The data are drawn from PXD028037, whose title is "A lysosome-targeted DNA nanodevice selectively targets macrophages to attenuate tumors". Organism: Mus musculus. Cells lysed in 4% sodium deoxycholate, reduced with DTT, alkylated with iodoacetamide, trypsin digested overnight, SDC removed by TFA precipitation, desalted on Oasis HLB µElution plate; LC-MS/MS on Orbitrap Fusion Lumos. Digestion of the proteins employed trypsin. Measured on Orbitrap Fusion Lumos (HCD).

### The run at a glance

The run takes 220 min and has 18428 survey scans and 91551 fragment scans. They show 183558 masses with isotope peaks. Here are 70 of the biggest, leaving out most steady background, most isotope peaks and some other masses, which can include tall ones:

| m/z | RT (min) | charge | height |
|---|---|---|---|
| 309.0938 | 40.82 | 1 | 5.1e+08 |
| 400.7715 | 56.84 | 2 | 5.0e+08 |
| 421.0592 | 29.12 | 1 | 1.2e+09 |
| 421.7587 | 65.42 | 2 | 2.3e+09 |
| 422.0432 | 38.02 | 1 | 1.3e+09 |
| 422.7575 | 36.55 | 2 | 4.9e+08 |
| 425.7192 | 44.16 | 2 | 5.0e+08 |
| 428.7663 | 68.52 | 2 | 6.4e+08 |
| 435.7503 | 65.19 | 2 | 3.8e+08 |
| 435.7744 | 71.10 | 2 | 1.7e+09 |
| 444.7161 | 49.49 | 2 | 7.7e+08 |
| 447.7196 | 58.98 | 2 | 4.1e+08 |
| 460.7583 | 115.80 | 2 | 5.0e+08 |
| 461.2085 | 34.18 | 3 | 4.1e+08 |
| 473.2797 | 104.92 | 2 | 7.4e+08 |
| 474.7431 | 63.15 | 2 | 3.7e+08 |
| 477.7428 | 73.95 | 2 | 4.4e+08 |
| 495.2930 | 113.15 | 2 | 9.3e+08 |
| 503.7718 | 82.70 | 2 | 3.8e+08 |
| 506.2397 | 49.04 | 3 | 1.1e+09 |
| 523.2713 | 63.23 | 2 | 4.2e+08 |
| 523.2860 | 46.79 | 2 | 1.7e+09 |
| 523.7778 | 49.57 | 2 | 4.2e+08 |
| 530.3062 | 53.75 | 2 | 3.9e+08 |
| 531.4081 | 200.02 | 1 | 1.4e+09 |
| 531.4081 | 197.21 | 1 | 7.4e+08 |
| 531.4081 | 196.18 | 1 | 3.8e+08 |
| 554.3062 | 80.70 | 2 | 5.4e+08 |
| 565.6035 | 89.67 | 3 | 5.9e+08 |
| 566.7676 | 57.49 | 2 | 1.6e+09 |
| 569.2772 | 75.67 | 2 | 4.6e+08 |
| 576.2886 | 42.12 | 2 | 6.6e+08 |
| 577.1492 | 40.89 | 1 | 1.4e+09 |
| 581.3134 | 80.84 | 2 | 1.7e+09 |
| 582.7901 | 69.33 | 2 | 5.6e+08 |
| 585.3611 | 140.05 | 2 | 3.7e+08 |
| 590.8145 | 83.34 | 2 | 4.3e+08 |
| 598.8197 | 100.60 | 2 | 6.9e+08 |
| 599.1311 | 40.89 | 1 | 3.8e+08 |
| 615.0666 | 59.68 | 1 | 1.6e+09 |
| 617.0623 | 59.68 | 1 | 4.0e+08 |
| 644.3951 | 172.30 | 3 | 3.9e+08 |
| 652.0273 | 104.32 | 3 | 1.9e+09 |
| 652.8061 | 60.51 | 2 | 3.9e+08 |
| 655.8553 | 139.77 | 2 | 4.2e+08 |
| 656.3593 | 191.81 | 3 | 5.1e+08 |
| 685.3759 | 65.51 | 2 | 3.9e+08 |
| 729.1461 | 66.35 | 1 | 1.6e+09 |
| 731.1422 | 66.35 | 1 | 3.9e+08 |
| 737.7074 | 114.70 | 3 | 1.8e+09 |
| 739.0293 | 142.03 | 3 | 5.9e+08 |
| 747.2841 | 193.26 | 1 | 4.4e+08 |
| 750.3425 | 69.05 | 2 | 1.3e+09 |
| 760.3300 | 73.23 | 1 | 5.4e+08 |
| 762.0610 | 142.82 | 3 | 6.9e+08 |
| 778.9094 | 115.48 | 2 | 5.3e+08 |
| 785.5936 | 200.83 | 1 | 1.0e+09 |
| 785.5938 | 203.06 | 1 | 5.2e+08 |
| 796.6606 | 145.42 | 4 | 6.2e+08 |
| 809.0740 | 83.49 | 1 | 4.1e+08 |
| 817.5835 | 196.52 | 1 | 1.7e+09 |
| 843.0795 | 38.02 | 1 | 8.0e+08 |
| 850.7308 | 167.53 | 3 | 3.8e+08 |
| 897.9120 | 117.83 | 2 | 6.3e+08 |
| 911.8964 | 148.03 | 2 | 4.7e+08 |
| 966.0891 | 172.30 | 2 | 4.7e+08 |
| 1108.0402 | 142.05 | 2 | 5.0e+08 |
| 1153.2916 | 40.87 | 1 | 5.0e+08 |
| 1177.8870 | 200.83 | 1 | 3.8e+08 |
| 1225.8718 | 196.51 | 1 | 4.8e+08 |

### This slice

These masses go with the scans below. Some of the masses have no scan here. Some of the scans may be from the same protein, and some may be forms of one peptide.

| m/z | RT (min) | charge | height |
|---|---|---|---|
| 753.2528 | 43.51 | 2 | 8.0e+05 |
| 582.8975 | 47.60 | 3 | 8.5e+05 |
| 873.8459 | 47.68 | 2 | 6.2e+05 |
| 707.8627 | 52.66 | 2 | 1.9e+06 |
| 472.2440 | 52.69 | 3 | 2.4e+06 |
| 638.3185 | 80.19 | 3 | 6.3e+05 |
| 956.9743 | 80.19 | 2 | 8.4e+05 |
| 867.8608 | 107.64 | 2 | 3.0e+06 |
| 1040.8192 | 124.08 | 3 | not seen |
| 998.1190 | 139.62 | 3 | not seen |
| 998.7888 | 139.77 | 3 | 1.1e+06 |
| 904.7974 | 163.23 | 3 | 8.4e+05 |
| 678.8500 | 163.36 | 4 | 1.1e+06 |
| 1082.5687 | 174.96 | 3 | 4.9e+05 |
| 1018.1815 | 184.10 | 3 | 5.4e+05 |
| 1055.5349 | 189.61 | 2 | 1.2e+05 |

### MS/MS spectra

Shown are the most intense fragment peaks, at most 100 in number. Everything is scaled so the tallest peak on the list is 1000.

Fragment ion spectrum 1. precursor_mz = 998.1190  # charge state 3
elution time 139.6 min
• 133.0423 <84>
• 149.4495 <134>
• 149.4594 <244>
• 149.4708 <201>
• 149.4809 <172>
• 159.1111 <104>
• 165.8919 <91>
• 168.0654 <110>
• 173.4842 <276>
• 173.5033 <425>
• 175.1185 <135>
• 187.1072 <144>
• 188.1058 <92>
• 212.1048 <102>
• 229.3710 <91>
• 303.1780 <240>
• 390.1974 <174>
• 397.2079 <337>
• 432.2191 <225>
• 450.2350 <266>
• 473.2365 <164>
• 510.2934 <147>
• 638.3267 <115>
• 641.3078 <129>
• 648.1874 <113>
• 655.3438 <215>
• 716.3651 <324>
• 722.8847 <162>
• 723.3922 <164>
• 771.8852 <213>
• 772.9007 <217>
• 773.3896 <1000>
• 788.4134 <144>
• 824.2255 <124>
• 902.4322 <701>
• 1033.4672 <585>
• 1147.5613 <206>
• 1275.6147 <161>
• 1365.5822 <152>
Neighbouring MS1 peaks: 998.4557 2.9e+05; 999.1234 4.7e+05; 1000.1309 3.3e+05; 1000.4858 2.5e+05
Best hit: SVSQATVENC(cam)MENPGLELMEGGNLEQR (90%)
From: Sodium/nucleoside cotransporter 2 (Slc28a2, O88627)
Ion assignments: 773.3896 = y7, 902.4322 = y8, 1033.4672 = y9, 397.2079 = int(PGLE), 716.3651 = y6, 303.1780 = y2, 432.2191 = y3, 655.3438 = b7-H2O, 771.8852 = y14 2+, 473.2365 = b5, 1275.6147 = y11, 510.2934 = int(PGLEL), 187.1072 = b2, 175.1185 = y1, 159.1111 = a2, 212.1048 = int(NP), 133.0423 = Imm-C(cam)

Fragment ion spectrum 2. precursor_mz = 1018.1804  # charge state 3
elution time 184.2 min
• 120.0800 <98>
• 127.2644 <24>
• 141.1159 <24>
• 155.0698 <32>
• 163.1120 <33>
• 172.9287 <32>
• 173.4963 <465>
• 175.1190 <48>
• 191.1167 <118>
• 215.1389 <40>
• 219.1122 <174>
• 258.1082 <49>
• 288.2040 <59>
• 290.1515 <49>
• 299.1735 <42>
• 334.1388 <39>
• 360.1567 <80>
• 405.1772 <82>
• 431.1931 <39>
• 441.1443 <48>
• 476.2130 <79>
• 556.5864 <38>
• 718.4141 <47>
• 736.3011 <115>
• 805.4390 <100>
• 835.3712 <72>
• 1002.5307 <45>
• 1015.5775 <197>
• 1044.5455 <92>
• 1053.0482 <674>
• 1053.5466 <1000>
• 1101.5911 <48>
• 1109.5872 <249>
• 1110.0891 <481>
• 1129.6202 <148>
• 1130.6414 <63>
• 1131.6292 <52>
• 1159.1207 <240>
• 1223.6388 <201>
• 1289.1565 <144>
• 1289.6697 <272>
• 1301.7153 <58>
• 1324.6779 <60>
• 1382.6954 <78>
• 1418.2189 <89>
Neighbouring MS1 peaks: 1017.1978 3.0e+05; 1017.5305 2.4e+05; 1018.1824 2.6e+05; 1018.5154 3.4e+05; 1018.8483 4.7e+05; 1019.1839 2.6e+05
Best hit: AFADAMEVIPSTLAENAGLNPISTVTELR and a sodium ion in place of a proton (+21.982 Da), position not fixed by the fragments (90%)
From: T-complex protein 1 subunit delta (Cct4, P80315)
Ion assignments: 1053.5466 = y20 2+ isotope, 1053.0482 = y20 2+, 1110.0891 = y21 2+ isotope, 1109.5872 = y21 2+, 1159.1207 = y22 2+, 1223.6388 = y23 2+, 1015.5775 = y9, 219.1122 = b2, 1129.6202 = y10, 1289.1565 = y24 2+, 191.1167 = a2, 736.3011 = b7, 805.4390 = y7, 120.0800 = Imm-F, 1044.5455 = y20-NH3 2+, 405.1772 = b4, 360.1567 = int(MEV), 476.2130 = b5, 835.3712 = b8, 1324.6779 = y25 2+, 288.2040 = y2, 258.1082 = int(ADA), 290.1515 = b3, 175.1190 = y1, 718.4141 = y6, 215.1389 = int(TL), 431.1931 = int(AMEV), 334.1388 = int(FAD)

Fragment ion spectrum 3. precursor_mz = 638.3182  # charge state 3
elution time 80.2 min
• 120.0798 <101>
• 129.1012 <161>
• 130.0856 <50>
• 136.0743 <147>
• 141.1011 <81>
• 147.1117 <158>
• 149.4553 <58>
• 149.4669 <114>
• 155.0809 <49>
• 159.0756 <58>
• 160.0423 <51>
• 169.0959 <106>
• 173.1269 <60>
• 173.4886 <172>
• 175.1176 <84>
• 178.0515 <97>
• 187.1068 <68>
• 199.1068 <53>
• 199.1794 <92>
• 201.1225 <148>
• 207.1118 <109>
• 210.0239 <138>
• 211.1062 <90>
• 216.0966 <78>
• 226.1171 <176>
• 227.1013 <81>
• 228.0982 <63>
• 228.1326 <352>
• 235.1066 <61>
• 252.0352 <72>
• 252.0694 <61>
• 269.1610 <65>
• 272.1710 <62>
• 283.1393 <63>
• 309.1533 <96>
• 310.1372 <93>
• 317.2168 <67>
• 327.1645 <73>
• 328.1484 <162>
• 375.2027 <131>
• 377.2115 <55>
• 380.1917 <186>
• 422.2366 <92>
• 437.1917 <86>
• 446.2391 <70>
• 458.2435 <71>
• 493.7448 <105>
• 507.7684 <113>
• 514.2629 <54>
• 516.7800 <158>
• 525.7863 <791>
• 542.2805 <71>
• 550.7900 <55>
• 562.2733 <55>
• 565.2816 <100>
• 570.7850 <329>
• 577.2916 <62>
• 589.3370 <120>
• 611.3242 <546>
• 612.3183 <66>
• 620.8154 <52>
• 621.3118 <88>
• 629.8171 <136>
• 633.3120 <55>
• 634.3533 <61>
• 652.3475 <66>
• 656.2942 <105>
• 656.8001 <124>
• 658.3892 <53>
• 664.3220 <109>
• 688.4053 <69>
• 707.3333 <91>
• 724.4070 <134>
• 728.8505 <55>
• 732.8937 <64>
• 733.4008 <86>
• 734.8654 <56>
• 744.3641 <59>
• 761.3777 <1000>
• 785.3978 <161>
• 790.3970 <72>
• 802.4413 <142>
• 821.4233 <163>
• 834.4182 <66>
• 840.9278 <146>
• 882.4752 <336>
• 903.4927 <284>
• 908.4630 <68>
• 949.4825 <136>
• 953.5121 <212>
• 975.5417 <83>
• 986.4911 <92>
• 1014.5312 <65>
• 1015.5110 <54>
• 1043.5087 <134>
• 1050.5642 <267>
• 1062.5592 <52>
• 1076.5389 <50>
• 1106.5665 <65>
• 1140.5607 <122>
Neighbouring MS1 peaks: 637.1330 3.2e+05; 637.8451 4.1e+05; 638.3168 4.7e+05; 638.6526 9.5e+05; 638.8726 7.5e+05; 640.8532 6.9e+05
Best hit: VQFAPETPGPQPSAETTR (99%)
From: Beta-arrestin-2 (Arrb2, Q91YI4)
Ion assignments: 761.3777 = y7, 228.1326 = b2, 570.7850 = y11 2+, 380.1917 = int(PGPQ), 328.1484 = int(PET), 1043.5087 = y10, 375.2027 = b3, 1140.5607 = y11, 664.3220 = y6, 493.7448 = y9 2+, 120.0798 = Imm-F, 310.1372 = int(PET-H2O), 986.4911 = y9, 211.1062 = b2-NH3, 621.3118 = y12 2+, 175.1176 = y1, 446.2391 = b4, 834.4182 = y16-H2O 2+, 283.1393 = int(GPQ), 577.2916 = y5, 744.3641 = y7-NH3, 562.2733 = y11-NH3 2+, 377.2115 = y3
Probably mixed in: ILPAGTLPNQPR (2+, m/z 638.87): 272.1710 = y2, 611.3242 = y5, 724.4070 = y6, 882.4752 = y8, 953.5121 = y9, 1050.5642 = y10

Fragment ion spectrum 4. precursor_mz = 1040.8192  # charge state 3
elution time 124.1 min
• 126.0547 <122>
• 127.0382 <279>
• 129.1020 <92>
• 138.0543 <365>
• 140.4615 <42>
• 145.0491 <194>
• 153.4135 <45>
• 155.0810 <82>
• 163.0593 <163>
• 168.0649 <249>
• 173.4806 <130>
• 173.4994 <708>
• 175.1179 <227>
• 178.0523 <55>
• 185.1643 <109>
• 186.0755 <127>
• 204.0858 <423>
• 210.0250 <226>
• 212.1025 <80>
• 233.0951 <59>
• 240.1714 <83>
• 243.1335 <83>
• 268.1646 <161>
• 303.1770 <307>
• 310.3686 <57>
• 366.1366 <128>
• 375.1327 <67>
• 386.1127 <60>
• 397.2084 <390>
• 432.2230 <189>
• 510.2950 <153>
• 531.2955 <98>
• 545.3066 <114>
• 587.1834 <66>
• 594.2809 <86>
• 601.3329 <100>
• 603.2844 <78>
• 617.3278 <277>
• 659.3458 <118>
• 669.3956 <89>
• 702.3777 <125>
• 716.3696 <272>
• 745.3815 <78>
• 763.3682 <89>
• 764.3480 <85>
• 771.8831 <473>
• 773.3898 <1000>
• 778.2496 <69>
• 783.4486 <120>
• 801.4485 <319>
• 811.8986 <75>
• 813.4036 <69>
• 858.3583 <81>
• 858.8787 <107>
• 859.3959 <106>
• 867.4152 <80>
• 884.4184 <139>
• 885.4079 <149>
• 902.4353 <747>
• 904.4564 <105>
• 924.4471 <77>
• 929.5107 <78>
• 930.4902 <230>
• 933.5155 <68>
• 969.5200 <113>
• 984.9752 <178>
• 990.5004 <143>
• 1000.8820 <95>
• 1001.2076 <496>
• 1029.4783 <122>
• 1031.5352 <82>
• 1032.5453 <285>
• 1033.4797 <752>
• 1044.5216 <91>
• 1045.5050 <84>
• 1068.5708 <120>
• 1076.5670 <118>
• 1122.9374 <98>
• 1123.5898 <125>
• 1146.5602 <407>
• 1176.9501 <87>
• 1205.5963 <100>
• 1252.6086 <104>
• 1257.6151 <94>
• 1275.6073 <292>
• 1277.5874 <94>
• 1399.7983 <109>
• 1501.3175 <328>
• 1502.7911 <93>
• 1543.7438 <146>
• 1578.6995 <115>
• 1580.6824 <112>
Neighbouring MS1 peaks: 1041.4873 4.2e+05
Against scan 1, this peptide measures about 128.10 Da heavier. Shared peaks include scan 1's y2, y3, y6, y7, y8, y9, y11 and y14 2+. Moved by the same mass: that scan's b5 to 601.3329 (b6 here).
Best hit: KSVSQATVENC(cam)MENPGLELMEGGNLEQR (99%)
From: Sodium/nucleoside cotransporter 2 (Slc28a2, O88627)
Ion assignments: 773.3898 = y7, 1033.4797 = y9, 902.4353 = y8, 771.8831 = y14 2+, 1146.5602 = y10, 397.2084 = int(PGLE), 801.4485 = b8, 303.1770 = y2, 1275.6073 = y11, 716.3696 = y6, 930.4902 = b9, 175.1179 = y1, 432.2230 = y3, 268.1646 = int(PGL), 510.2950 = int(PGLEL), 885.4079 = y8-NH3, 884.4184 = y8-H2O, 702.3777 = b7, 783.4486 = b8-H2O, 659.3458 = y5, 1578.6995 = b14, 545.3066 = y4, 601.3329 = b6, 1044.5216 = b10, 763.3682 = y14-NH3 2+, 594.2809 = b11-NH3 2+, 243.1335 = int(LE), 155.0810 = int(PG), 212.1025 = int(NP), 375.1327 = int(MEN)

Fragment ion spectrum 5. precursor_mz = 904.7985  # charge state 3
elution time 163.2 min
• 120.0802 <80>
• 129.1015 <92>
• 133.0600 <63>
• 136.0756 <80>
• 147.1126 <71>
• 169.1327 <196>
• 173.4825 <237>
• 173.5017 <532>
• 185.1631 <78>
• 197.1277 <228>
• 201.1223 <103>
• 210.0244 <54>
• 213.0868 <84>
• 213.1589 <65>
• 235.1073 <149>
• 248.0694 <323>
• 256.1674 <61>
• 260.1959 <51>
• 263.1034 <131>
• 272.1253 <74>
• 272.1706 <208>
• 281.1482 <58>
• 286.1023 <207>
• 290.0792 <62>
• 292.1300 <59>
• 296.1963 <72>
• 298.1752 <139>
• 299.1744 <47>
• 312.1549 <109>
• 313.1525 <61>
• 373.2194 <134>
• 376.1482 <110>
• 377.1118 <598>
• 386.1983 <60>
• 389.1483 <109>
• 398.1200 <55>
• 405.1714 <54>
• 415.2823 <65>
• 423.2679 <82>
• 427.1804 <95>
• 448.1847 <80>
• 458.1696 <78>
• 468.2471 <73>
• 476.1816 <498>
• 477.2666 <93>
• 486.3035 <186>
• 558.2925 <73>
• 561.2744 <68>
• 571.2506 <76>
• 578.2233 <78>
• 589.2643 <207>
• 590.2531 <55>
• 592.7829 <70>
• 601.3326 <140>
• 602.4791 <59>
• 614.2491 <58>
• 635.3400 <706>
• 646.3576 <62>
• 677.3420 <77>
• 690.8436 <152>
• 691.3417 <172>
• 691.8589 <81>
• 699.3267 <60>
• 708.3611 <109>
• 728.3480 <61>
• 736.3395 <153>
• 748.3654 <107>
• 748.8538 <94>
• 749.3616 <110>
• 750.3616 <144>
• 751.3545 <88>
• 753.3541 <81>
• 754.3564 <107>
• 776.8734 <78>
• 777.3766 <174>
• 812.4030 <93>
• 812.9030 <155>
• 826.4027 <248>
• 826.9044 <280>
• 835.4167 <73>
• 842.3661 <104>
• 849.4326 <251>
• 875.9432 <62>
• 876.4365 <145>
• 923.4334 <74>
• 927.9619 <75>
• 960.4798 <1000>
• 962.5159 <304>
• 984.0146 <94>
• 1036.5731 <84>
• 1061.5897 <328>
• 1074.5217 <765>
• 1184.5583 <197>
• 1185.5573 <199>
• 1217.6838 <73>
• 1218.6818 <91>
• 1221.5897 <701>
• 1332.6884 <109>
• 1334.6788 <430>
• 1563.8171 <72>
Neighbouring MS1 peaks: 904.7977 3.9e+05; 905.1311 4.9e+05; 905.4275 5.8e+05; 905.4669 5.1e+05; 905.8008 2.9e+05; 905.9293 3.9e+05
Best hit: DFVDHLDKVDPVDGVVLVDPDYLK (99%)
From: Beta-arrestin-2 (Arrb2, Q91YI4)
Ion assignments: 635.3400 = y5, 1061.5897 = y9, 962.5159 = y8, 826.9044 = b15 2+ isotope, 849.4326 = y7, 826.4027 = b15 2+, 1185.5573 = b10 isotope, 1184.5583 = b10, 691.3417 = b12 2+ isotope, 690.8436 = b12 2+, 235.1073 = a2, 750.3616 = y6, 263.1034 = b2, 376.1482 = int(PDY), 312.1549 = int(VDP), 1332.6884 = y12, 748.3654 = b13 2+, 842.3661 = b7, 427.1804 = int(DPVD), 129.1015 = y1-H2O, 1218.6818 = y11 isotope, 423.2679 = y3, 120.0802 = Imm-F, 136.0756 = Imm-Y, 776.8734 = b14 2+, 272.1253 = int(VDG), 468.2471 = int(PVDGV), 1217.6838 = y11, 147.1126 = y1, 592.7829 = b10 2+, 875.9432 = b16 2+, 256.1674 = int(GVV), 614.2491 = b5, 260.1959 = y2

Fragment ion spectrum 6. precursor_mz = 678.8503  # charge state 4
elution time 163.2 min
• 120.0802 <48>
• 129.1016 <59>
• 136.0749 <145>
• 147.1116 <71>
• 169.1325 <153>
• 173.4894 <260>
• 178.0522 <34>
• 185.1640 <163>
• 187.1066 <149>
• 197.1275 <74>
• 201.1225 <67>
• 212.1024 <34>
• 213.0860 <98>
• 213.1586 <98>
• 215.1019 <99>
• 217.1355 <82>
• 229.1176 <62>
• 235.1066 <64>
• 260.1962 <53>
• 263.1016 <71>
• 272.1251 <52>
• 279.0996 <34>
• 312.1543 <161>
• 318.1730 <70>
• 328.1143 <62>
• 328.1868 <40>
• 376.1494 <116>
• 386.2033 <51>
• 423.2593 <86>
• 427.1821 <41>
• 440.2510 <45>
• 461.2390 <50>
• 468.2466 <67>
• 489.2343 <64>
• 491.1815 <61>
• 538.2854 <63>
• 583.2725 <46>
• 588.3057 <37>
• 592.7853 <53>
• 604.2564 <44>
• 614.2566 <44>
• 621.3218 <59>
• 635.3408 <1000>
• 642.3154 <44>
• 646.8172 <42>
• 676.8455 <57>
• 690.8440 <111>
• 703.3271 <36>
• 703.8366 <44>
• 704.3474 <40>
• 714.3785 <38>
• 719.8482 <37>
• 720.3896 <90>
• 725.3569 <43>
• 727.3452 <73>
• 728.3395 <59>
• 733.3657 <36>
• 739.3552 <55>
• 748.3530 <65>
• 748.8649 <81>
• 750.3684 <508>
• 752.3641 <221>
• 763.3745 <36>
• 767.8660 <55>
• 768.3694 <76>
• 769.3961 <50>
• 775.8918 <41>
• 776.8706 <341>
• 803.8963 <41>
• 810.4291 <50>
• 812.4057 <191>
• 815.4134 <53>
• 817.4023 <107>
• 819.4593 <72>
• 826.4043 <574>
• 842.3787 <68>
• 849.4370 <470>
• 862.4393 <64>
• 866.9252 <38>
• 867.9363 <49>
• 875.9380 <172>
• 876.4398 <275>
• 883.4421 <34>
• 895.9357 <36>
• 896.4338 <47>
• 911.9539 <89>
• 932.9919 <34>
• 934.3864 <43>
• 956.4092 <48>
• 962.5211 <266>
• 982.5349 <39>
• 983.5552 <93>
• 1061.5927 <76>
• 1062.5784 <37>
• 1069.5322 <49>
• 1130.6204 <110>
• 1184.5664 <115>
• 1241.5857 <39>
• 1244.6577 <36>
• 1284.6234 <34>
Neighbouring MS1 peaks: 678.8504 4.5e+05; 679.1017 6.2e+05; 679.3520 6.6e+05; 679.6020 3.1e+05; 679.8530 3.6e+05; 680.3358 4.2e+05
Same neutral mass as scan 5, in a different charge state and at about the same time. The peaks in common include scan 5's y1, y2, y3, y5, y6, y7, y8 and y9.
Best hit: DFVDHLDKVDPVDGVVLVDPDYLK (99%)
From: Beta-arrestin-2 (Arrb2, Q91YI4)
Ion assignments: 635.3408 = y5, 826.4043 = b15 2+, 750.3684 = y6, 849.4370 = y7, 776.8706 = b14 2+, 876.4398 = b16 2+ isotope, 962.5211 = y8, 875.9380 = b16 2+, 185.1640 = int(VL-CO), 312.1543 = int(VDP), 169.1325 = int(PV-CO), 187.1066 = int(VD-CO), 136.0749 = Imm-Y, 376.1494 = int(PDY), 1184.5664 = b10, 690.8440 = b12 2+, 817.4023 = b15-H2O 2+, 215.1019 = int(VD), 213.1586 = int(VL), 213.0860 = int(DP), 423.2593 = y3, 1061.5927 = y9, 768.3694 = b14-NH3 2+, 197.1275 = int(PV), 727.3452 = b6, 263.1016 = b2, 147.1116 = y1, 318.1730 = y5 2+, 842.3787 = b7, 468.2466 = int(PVDGV), 201.1225 = int(LD-CO), 748.3530 = b13 2+, 489.2343 = int(PDYL), 235.1066 = a2, 538.2854 = y4, 229.1176 = int(LD), 328.1143 = int(DPD), 491.1815 = int(DPDY), 129.1016 = y1-H2O, 767.8660 = b14-H2O 2+, 739.3552 = b13-H2O 2+, 260.1962 = y2, 592.7853 = b10 2+, 272.1251 = int(VDG), 1069.5322 = b9, 120.0802 = Imm-F, 440.2510 = int(KVDP), 614.2566 = b5, 427.1821 = int(DPVD), 328.1868 = int(LVD), 866.9252 = b16-H2O 2+, 279.0996 = int(DY)

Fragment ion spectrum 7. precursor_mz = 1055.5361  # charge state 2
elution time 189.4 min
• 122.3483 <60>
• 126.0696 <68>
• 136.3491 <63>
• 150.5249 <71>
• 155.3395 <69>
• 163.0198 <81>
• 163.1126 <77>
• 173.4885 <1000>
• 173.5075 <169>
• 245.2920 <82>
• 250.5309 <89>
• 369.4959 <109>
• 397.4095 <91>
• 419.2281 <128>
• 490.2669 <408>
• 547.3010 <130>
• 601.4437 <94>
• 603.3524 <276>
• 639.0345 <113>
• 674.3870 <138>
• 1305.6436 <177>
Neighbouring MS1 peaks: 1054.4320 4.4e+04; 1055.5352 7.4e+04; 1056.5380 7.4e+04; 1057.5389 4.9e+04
Best hit: (pyro)-QPPLALAMGQATQC(cam)LGLMAR (90%)
From: Ran-binding protein 9 (Ranbp9, P69566)
Ion assignments: 490.2669 = b5, 603.3524 = b6, 1305.6436 = y12, 674.3870 = b7, 547.3010 = y5, 419.2281 = b4

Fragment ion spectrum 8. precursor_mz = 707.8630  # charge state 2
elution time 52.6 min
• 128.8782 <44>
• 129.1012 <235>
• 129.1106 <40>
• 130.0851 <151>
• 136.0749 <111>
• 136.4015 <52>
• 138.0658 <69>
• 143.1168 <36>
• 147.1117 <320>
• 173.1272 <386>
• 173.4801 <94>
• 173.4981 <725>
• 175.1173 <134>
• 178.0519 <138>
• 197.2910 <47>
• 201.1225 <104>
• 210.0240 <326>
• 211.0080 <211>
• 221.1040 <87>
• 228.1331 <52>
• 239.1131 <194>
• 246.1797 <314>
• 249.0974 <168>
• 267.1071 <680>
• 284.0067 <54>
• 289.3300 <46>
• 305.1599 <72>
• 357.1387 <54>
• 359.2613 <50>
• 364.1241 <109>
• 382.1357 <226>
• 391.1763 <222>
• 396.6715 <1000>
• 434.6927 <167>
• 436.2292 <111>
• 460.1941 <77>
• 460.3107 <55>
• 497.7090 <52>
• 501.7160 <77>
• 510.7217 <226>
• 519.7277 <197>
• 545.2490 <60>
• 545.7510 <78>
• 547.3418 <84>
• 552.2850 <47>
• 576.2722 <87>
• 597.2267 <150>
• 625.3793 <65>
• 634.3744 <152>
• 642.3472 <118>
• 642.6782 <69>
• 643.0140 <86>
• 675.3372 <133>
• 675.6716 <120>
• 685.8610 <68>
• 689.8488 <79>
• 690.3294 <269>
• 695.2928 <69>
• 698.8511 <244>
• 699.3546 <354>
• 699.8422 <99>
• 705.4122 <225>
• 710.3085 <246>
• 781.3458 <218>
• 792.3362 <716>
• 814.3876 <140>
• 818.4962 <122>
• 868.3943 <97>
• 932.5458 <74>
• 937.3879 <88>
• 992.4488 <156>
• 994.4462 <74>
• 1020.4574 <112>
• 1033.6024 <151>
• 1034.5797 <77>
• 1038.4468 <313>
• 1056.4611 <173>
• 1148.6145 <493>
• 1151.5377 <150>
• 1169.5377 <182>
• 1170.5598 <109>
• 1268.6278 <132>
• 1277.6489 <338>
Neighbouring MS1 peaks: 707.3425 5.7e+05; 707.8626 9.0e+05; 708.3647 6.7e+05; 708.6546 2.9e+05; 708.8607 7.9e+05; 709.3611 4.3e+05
Best hit: HEDTNLASSTIVK (99%)
From: Beta-arrestin-2 (Arrb2, Q91YI4)
Ion assignments: 267.1071 = b2, 1148.6145 = y11, 699.3546 = p-NH3 2+, 1277.6489 = y12, 147.1117 = y1, 246.1797 = y2, 1038.4468 = b10-H2O, 710.3085 = b6, 698.8511 = p-H2O 2+, 129.1012 = y1-H2O, 382.1357 = b3, 705.4122 = y7, 391.1763 = b7 2+, 781.3458 = b7, 519.7277 = b10-H2O 2+, 239.1131 = a2, 1169.5377 = b11, 1056.4611 = b10, 249.0974 = b2-H2O, 434.6927 = b8 2+, 634.3744 = y6, 130.0851 = y1-NH3, 1033.6024 = y10, 1151.5377 = b11-H2O, 597.2267 = b5, 1268.6278 = b12, 818.4962 = y8, 364.1241 = b3-H2O, 868.3943 = b8, 937.3879 = b9-H2O, 576.2722 = b11-H2O 2+, 547.3418 = y5, 932.5458 = y9, 460.3107 = y4, 228.1331 = int(NL), 359.2613 = y3

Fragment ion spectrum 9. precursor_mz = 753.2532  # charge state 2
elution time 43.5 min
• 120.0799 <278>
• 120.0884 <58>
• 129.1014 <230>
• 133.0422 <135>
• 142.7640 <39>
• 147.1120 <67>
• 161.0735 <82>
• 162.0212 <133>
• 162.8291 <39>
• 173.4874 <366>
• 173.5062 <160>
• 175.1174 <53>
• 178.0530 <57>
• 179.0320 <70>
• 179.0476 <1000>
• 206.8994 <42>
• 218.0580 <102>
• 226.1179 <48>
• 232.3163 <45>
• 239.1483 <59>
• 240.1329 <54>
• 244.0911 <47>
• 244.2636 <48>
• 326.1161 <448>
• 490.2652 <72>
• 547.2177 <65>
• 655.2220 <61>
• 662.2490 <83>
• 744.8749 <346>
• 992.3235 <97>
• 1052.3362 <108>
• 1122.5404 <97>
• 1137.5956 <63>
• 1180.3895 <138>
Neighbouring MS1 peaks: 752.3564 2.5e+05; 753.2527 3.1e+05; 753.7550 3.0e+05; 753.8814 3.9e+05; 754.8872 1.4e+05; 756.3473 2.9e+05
Best hit: GMKDDDC(cam)DDQFC(cam) (90%)
From: Beta-arrestin-2 (Arrb2, Q91YI4)
Ion assignments: 179.0476 = y1, 326.1161 = y2, 120.0799 = Imm-F, 1180.3895 = b10, 133.0422 = Imm-C(cam), 1052.3362 = b9, 662.2490 = b6, 161.0735 = a2, 547.2177 = b5, 655.2220 = b11-H2O 2+, 244.0911 = int(DQ)

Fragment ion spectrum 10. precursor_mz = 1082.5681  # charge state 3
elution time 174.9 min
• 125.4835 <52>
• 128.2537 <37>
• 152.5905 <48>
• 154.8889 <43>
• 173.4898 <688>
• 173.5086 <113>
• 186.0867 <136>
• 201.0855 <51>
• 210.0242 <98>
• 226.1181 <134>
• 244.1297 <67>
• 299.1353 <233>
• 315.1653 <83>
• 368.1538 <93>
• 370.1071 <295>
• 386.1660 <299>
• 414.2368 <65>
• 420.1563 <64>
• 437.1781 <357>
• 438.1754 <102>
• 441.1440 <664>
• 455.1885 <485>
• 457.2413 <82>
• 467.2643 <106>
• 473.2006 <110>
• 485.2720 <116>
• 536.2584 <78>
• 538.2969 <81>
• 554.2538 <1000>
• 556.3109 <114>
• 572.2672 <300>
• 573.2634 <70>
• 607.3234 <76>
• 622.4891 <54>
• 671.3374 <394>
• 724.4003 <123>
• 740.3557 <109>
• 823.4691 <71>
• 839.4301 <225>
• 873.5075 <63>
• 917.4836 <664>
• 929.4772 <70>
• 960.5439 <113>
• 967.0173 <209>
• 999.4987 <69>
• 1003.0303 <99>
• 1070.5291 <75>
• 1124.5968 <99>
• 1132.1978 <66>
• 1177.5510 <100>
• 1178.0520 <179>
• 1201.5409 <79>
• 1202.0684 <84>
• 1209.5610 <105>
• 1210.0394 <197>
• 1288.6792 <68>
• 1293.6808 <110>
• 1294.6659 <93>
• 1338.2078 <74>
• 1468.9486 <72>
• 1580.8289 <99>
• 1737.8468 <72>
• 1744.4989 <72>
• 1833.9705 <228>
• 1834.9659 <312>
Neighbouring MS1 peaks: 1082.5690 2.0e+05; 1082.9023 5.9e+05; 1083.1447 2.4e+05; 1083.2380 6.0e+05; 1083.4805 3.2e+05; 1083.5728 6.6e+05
Best hit: (ac)-AANSSVVSVAAAATAVPGVSTVADFSDLQEIKK (90%)
From: Cell division cycle protein 23 homolog (Cdc23, Q8BGZ4)
Ion assignments: 554.2538 = b6-H2O, 917.4836 = y17 2+, 455.1885 = b5-H2O, 671.3374 = b7, 1834.9659 = y17 isotope, 572.2672 = b6, 386.1660 = b4, 299.1353 = b3, 1833.9705 = y17, 839.4301 = b9-H2O, 967.0173 = y18 2+, 186.0867 = int(AN), 226.1181 = int(AAT-H2O), 960.5439 = y8, 1293.6808 = y11, 473.2006 = b5, 740.3557 = b8-H2O, 1580.8289 = y14, 368.1538 = b4-H2O, 315.1653 = int(AAAT), 1070.5291 = b12, 999.4987 = b11, 244.1297 = int(AAT), 873.5075 = y7

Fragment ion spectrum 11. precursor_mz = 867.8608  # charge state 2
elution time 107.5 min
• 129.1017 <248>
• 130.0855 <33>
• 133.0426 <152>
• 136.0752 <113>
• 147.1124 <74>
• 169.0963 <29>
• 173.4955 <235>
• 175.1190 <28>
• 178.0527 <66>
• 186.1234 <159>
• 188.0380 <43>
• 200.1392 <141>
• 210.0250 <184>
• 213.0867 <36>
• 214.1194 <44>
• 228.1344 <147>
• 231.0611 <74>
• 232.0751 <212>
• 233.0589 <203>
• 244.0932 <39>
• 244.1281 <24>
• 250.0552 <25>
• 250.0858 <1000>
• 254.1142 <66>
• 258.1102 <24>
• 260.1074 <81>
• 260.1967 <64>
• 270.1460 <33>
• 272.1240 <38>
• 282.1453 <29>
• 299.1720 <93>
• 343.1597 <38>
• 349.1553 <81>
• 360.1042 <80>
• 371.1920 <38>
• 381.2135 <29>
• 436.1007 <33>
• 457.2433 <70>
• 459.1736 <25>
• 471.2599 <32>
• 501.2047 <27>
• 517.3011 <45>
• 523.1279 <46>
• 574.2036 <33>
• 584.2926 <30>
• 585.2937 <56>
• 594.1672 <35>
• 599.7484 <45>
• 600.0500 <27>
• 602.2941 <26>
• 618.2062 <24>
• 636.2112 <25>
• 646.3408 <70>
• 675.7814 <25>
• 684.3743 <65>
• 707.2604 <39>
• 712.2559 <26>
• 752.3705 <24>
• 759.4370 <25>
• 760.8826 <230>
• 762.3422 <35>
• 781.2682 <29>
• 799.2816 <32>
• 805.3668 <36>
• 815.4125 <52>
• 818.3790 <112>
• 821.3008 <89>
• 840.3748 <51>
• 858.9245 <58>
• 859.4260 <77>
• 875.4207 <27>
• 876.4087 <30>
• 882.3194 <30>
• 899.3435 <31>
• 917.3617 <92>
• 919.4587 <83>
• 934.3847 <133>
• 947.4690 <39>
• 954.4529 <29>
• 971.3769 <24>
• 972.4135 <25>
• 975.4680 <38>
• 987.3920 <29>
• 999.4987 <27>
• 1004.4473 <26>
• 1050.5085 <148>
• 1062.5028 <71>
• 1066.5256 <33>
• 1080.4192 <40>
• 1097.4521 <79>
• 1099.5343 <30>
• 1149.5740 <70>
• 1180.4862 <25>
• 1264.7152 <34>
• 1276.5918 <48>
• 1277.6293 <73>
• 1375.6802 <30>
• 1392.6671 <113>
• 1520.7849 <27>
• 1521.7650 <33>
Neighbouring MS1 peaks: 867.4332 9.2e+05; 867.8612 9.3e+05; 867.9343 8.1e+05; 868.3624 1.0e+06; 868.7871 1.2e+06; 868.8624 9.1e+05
Best hit: NLASC(cam)C(cam)DLYTSTVC(cam)A (99%)
From: Sodium/nucleoside cotransporter 2 (Slc28a2, O88627)
Ion assignments: 250.0858 = y2, 232.0751 = y2-H2O, 133.0426 = Imm-C(cam), 228.1344 = b2, 200.1392 = a2, 934.3847 = b8, 136.0752 = Imm-Y, 299.1720 = b3, 917.3617 = b8-NH3, 821.3008 = b7, 349.1553 = y3, 1097.4521 = b9, 523.1279 = int(SC(cam)C(cam)D), 1080.4192 = b9-NH3, 282.1453 = b3-NH3, 1180.4862 = b10-H2O

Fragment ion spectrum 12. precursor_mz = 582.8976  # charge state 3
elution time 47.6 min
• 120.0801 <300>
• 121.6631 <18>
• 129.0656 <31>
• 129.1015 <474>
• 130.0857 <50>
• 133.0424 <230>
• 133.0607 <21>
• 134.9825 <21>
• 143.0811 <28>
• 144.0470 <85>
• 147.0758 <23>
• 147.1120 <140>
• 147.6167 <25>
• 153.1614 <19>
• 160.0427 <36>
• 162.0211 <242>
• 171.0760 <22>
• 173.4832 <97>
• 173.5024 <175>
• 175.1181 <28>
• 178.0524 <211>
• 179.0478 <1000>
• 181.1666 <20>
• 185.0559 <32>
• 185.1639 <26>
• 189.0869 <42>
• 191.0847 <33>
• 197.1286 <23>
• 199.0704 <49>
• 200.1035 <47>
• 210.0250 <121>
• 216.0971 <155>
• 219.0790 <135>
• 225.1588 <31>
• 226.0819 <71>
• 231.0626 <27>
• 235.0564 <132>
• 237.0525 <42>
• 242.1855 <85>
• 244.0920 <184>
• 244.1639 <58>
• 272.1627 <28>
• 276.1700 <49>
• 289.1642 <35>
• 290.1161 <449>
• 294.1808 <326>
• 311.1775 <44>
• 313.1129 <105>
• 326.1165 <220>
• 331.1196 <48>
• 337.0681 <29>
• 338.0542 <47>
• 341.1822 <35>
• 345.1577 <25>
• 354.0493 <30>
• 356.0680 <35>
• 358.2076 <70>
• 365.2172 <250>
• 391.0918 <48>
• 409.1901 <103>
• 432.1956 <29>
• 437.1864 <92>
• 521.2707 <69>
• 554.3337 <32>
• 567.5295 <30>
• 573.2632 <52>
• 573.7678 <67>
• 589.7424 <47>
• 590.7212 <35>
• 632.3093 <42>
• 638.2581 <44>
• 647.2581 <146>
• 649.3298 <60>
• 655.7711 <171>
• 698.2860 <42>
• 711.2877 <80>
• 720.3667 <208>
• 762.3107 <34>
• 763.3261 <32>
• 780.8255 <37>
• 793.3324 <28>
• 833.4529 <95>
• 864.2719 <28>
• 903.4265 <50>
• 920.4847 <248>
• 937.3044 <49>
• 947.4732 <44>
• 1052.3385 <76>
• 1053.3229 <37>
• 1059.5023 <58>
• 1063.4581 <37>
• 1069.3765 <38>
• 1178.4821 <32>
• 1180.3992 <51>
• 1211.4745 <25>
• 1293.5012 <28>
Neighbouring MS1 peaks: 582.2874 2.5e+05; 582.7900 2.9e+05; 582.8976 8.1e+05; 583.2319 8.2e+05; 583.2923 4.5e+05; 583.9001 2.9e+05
Against scan 9, this peptide measures about 241.18 Da heavier. Shared peaks include scan 9's y1 and y2. Shifted by that mass: scan 9's b6 to 903.4265 (b8 here), b9 to 1293.5012 (b11 here).
Best hit: LKGMKDDDC(cam)DDQFC(cam) (98%)
From: Beta-arrestin-2 (Arrb2, Q91YI4)
Ion assignments: 179.0478 = y1, 120.0801 = Imm-F, 133.0424 = Imm-C(cam), 326.1165 = y2, 647.2581 = b11 2+, 242.1855 = b2, 711.2877 = b12 2+, 903.4265 = b8, 391.0918 = int(DDC(cam)), 589.7424 = b10 2+, 638.2581 = b11-H2O 2+, 1063.4581 = b9, 1178.4821 = b10, 225.1588 = b2-NH3, 1293.5012 = b11
Probably mixed in: NESLAQYNPK (2+, m/z 582.29): 147.1120 = y1, 244.0920 = b2, 244.1639 = y2, 358.2076 = y3, 521.2707 = y4, 649.3298 = y5, 720.3667 = y6, 833.4529 = y7, 920.4847 = y8

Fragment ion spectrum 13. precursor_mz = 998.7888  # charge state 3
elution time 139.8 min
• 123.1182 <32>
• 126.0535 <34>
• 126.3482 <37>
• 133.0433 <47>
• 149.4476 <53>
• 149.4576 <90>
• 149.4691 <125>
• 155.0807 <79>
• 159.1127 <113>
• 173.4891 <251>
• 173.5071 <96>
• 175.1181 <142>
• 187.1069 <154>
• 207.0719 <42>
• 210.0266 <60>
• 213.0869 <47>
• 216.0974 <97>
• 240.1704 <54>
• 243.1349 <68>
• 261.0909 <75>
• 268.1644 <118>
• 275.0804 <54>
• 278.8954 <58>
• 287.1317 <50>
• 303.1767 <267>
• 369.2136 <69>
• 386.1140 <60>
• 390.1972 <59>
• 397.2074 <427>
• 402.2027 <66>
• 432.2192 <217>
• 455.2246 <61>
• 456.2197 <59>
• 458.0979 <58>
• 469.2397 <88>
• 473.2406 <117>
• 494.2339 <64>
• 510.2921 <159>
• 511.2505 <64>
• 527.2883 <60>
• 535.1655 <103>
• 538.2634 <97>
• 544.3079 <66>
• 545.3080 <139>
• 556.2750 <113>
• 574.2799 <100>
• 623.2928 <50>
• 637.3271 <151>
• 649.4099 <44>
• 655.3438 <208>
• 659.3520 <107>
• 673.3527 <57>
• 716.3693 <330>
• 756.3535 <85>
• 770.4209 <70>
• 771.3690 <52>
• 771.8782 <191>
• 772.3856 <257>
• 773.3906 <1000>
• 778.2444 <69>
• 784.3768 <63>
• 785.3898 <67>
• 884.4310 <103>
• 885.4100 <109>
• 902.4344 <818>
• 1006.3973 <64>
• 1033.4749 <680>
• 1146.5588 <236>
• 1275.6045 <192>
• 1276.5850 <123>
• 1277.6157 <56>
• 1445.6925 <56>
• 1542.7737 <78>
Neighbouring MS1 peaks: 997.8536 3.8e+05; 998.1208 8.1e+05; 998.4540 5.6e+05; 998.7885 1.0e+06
Best hit: SVSQATVENC(cam)MENPGLELMEGGNLEQR with an M+2 precursor (98%)
From: Sodium/nucleoside cotransporter 2 (Slc28a2, O88627)
Ion assignments: 773.3906 = y7, 902.4344 = y8, 1033.4749 = y9, 397.2074 = int(PGLE), 716.3693 = y6, 303.1767 = y2, 772.3856 = y14 2+ isotope, 1146.5588 = y10, 432.2192 = y3, 655.3438 = b7-H2O, 1275.6045 = y11, 771.8782 = y14 2+, 510.2921 = int(PGLEL), 187.1069 = b2, 175.1181 = y1, 545.3080 = y4, 268.1644 = int(PGL), 473.2406 = b5, 159.1127 = a2, 556.2750 = b6-H2O, 885.4100 = y8-NH3, 659.3520 = y5, 535.1655 = int(ENC(cam)M), 884.4310 = y8-H2O, 574.2799 = b6, 216.0974 = int(SQ), 756.3535 = y7-NH3, 155.0807 = int(PG), 1542.7737 = y14, 261.0909 = int(ME), 243.1349 = int(LE), 402.2027 = b4, 784.3768 = b8-H2O, 455.2246 = b5-H2O, 527.2883 = y4-H2O, 673.3527 = b7, 1445.6925 = y13, 275.0804 = int(NC(cam)), 133.0433 = Imm-C(cam)

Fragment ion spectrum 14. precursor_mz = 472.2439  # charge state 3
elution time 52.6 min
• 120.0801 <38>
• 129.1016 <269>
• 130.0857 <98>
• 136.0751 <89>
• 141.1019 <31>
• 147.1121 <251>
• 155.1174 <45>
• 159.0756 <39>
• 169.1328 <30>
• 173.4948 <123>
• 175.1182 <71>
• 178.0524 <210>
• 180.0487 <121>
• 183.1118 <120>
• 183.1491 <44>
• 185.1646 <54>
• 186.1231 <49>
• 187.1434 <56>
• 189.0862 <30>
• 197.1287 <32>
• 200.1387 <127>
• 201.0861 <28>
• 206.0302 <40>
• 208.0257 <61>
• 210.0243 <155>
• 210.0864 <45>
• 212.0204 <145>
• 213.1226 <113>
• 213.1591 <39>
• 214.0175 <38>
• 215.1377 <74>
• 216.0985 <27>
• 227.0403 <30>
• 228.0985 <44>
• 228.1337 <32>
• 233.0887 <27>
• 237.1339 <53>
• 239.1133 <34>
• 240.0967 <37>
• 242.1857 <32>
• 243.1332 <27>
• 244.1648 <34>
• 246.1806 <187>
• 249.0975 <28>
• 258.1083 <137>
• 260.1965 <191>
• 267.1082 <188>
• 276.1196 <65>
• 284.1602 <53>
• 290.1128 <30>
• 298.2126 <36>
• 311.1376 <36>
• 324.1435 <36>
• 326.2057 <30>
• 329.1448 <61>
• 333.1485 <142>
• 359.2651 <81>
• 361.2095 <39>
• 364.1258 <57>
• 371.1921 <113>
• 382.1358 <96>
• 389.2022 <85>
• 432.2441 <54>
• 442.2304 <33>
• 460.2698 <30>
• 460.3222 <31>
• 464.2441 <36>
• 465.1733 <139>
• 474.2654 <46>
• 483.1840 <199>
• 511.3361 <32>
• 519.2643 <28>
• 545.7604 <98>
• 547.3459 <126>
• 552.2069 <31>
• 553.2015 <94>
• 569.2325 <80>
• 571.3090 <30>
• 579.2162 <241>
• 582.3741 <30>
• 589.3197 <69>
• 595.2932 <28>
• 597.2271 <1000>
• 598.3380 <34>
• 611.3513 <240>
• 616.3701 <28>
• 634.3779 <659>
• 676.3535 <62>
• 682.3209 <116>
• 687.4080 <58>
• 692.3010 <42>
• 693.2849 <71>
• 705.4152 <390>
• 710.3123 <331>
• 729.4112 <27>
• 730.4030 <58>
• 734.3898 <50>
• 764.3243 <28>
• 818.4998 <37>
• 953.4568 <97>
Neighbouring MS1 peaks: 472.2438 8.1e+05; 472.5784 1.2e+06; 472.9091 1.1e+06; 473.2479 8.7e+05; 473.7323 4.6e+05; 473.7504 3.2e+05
Same neutral mass as scan 8, in a different charge state and at about the same time. Recurring here: that scan's b6, y1, y2, y3, y5, y6, y7 and y8.
Best hit: HEDTNLASSTIVK (99%)
From: Beta-arrestin-2 (Arrb2, Q91YI4)
Ion assignments: 597.2271 = b5, 634.3779 = y6, 705.4152 = y7, 710.3123 = b6, 129.1016 = y1-H2O, 147.1121 = y1, 579.2162 = b5-H2O, 483.1840 = b4, 267.1082 = b2, 246.1806 = y2, 465.1733 = b4-H2O, 258.1083 = int(SST-H2O), 200.1387 = int(NL-CO), 547.3459 = y5, 682.3209 = a6, 130.0857 = y1-NH3, 382.1358 = b3, 389.2022 = int(SSTI), 359.2651 = y3, 569.2325 = a5, 215.1377 = int(TI), 693.2849 = b6-NH3, 276.1196 = int(SST), 687.4080 = y7-H2O, 364.1258 = b3-H2O, 187.1434 = int(TI-CO), 185.1646 = int(IV-CO), 692.3010 = b6-H2O, 213.1591 = int(IV), 159.0756 = int(AS), 818.4998 = y8, 239.1133 = a2, 197.1287 = int(TI-H2O), 228.1337 = int(NL), 290.1128 = b5-H2O 2+, 189.0862 = int(ST), 249.0975 = b2-H2O, 616.3701 = y6-H2O, 764.3243 = b7-NH3, 233.0887 = b4-H2O 2+, 216.0985 = int(TN)

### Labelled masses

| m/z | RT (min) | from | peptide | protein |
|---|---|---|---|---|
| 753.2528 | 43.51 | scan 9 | GMKDDDC(cam)DDQFC(cam) | Arrb2 |
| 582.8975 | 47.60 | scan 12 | LKGMKDDDC(cam)DDQFC(cam) | Arrb2 |
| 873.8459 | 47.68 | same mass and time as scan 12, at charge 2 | LKGMKDDDC(cam)DDQFC(cam) | Arrb2 |
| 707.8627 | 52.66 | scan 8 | HEDTNLASSTIVK | Arrb2 |
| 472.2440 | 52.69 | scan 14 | HEDTNLASSTIVK | Arrb2 |
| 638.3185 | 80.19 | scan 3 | VQFAPETPGPQPSAETTR | Arrb2 |
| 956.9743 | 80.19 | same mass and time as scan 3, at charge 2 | VQFAPETPGPQPSAETTR | Arrb2 |
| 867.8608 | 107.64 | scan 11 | NLASC(cam)C(cam)DLYTSTVC(cam)A | Slc28a2 |
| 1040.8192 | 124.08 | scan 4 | KSVSQATVENC(cam)MENPGLELMEGGNLEQR | Slc28a2 |
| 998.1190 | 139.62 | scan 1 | SVSQATVENC(cam)MENPGLELMEGGNLEQR | Slc28a2 |
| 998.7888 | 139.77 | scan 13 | SVSQATVENC(cam)MENPGLELMEGGNLEQR with an M+2 precursor | Slc28a2 |
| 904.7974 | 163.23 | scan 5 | DFVDHLDKVDPVDGVVLVDPDYLK | Arrb2 |
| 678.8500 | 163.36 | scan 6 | DFVDHLDKVDPVDGVVLVDPDYLK | Arrb2 |
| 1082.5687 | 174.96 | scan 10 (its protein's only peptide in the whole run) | (ac)-AANSSVVSVAAAATAVPGVSTVADFSDLQEIKK | Cdc23 (rests on one peptide) |
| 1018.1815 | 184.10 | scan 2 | AFADAMEVIPSTLAENAGLNPISTVTELR with a sodium ion in place of a proton (+21.982 Da) (unlocalised) | Cct4 |
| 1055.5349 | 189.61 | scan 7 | (pyro)-QPPLALAMGQATQC(cam)LGLMAR | Ranbp9 |

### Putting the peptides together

- Scans 1, 4, 11 and 13: 3 peptides of Sodium/nucleoside cotransporter 2 (Slc28a2, O88627). These scans cover residues 8-35 and 646-660 of its 660 residues.
- Scans 3, 5, 6, 8, 9, 12 and 14: 5 peptides of Beta-arrestin-2 (Arrb2, Q91YI4). These scans cover residues 27-50, 172-189, 297-309 and 397-410 of its 410 residues.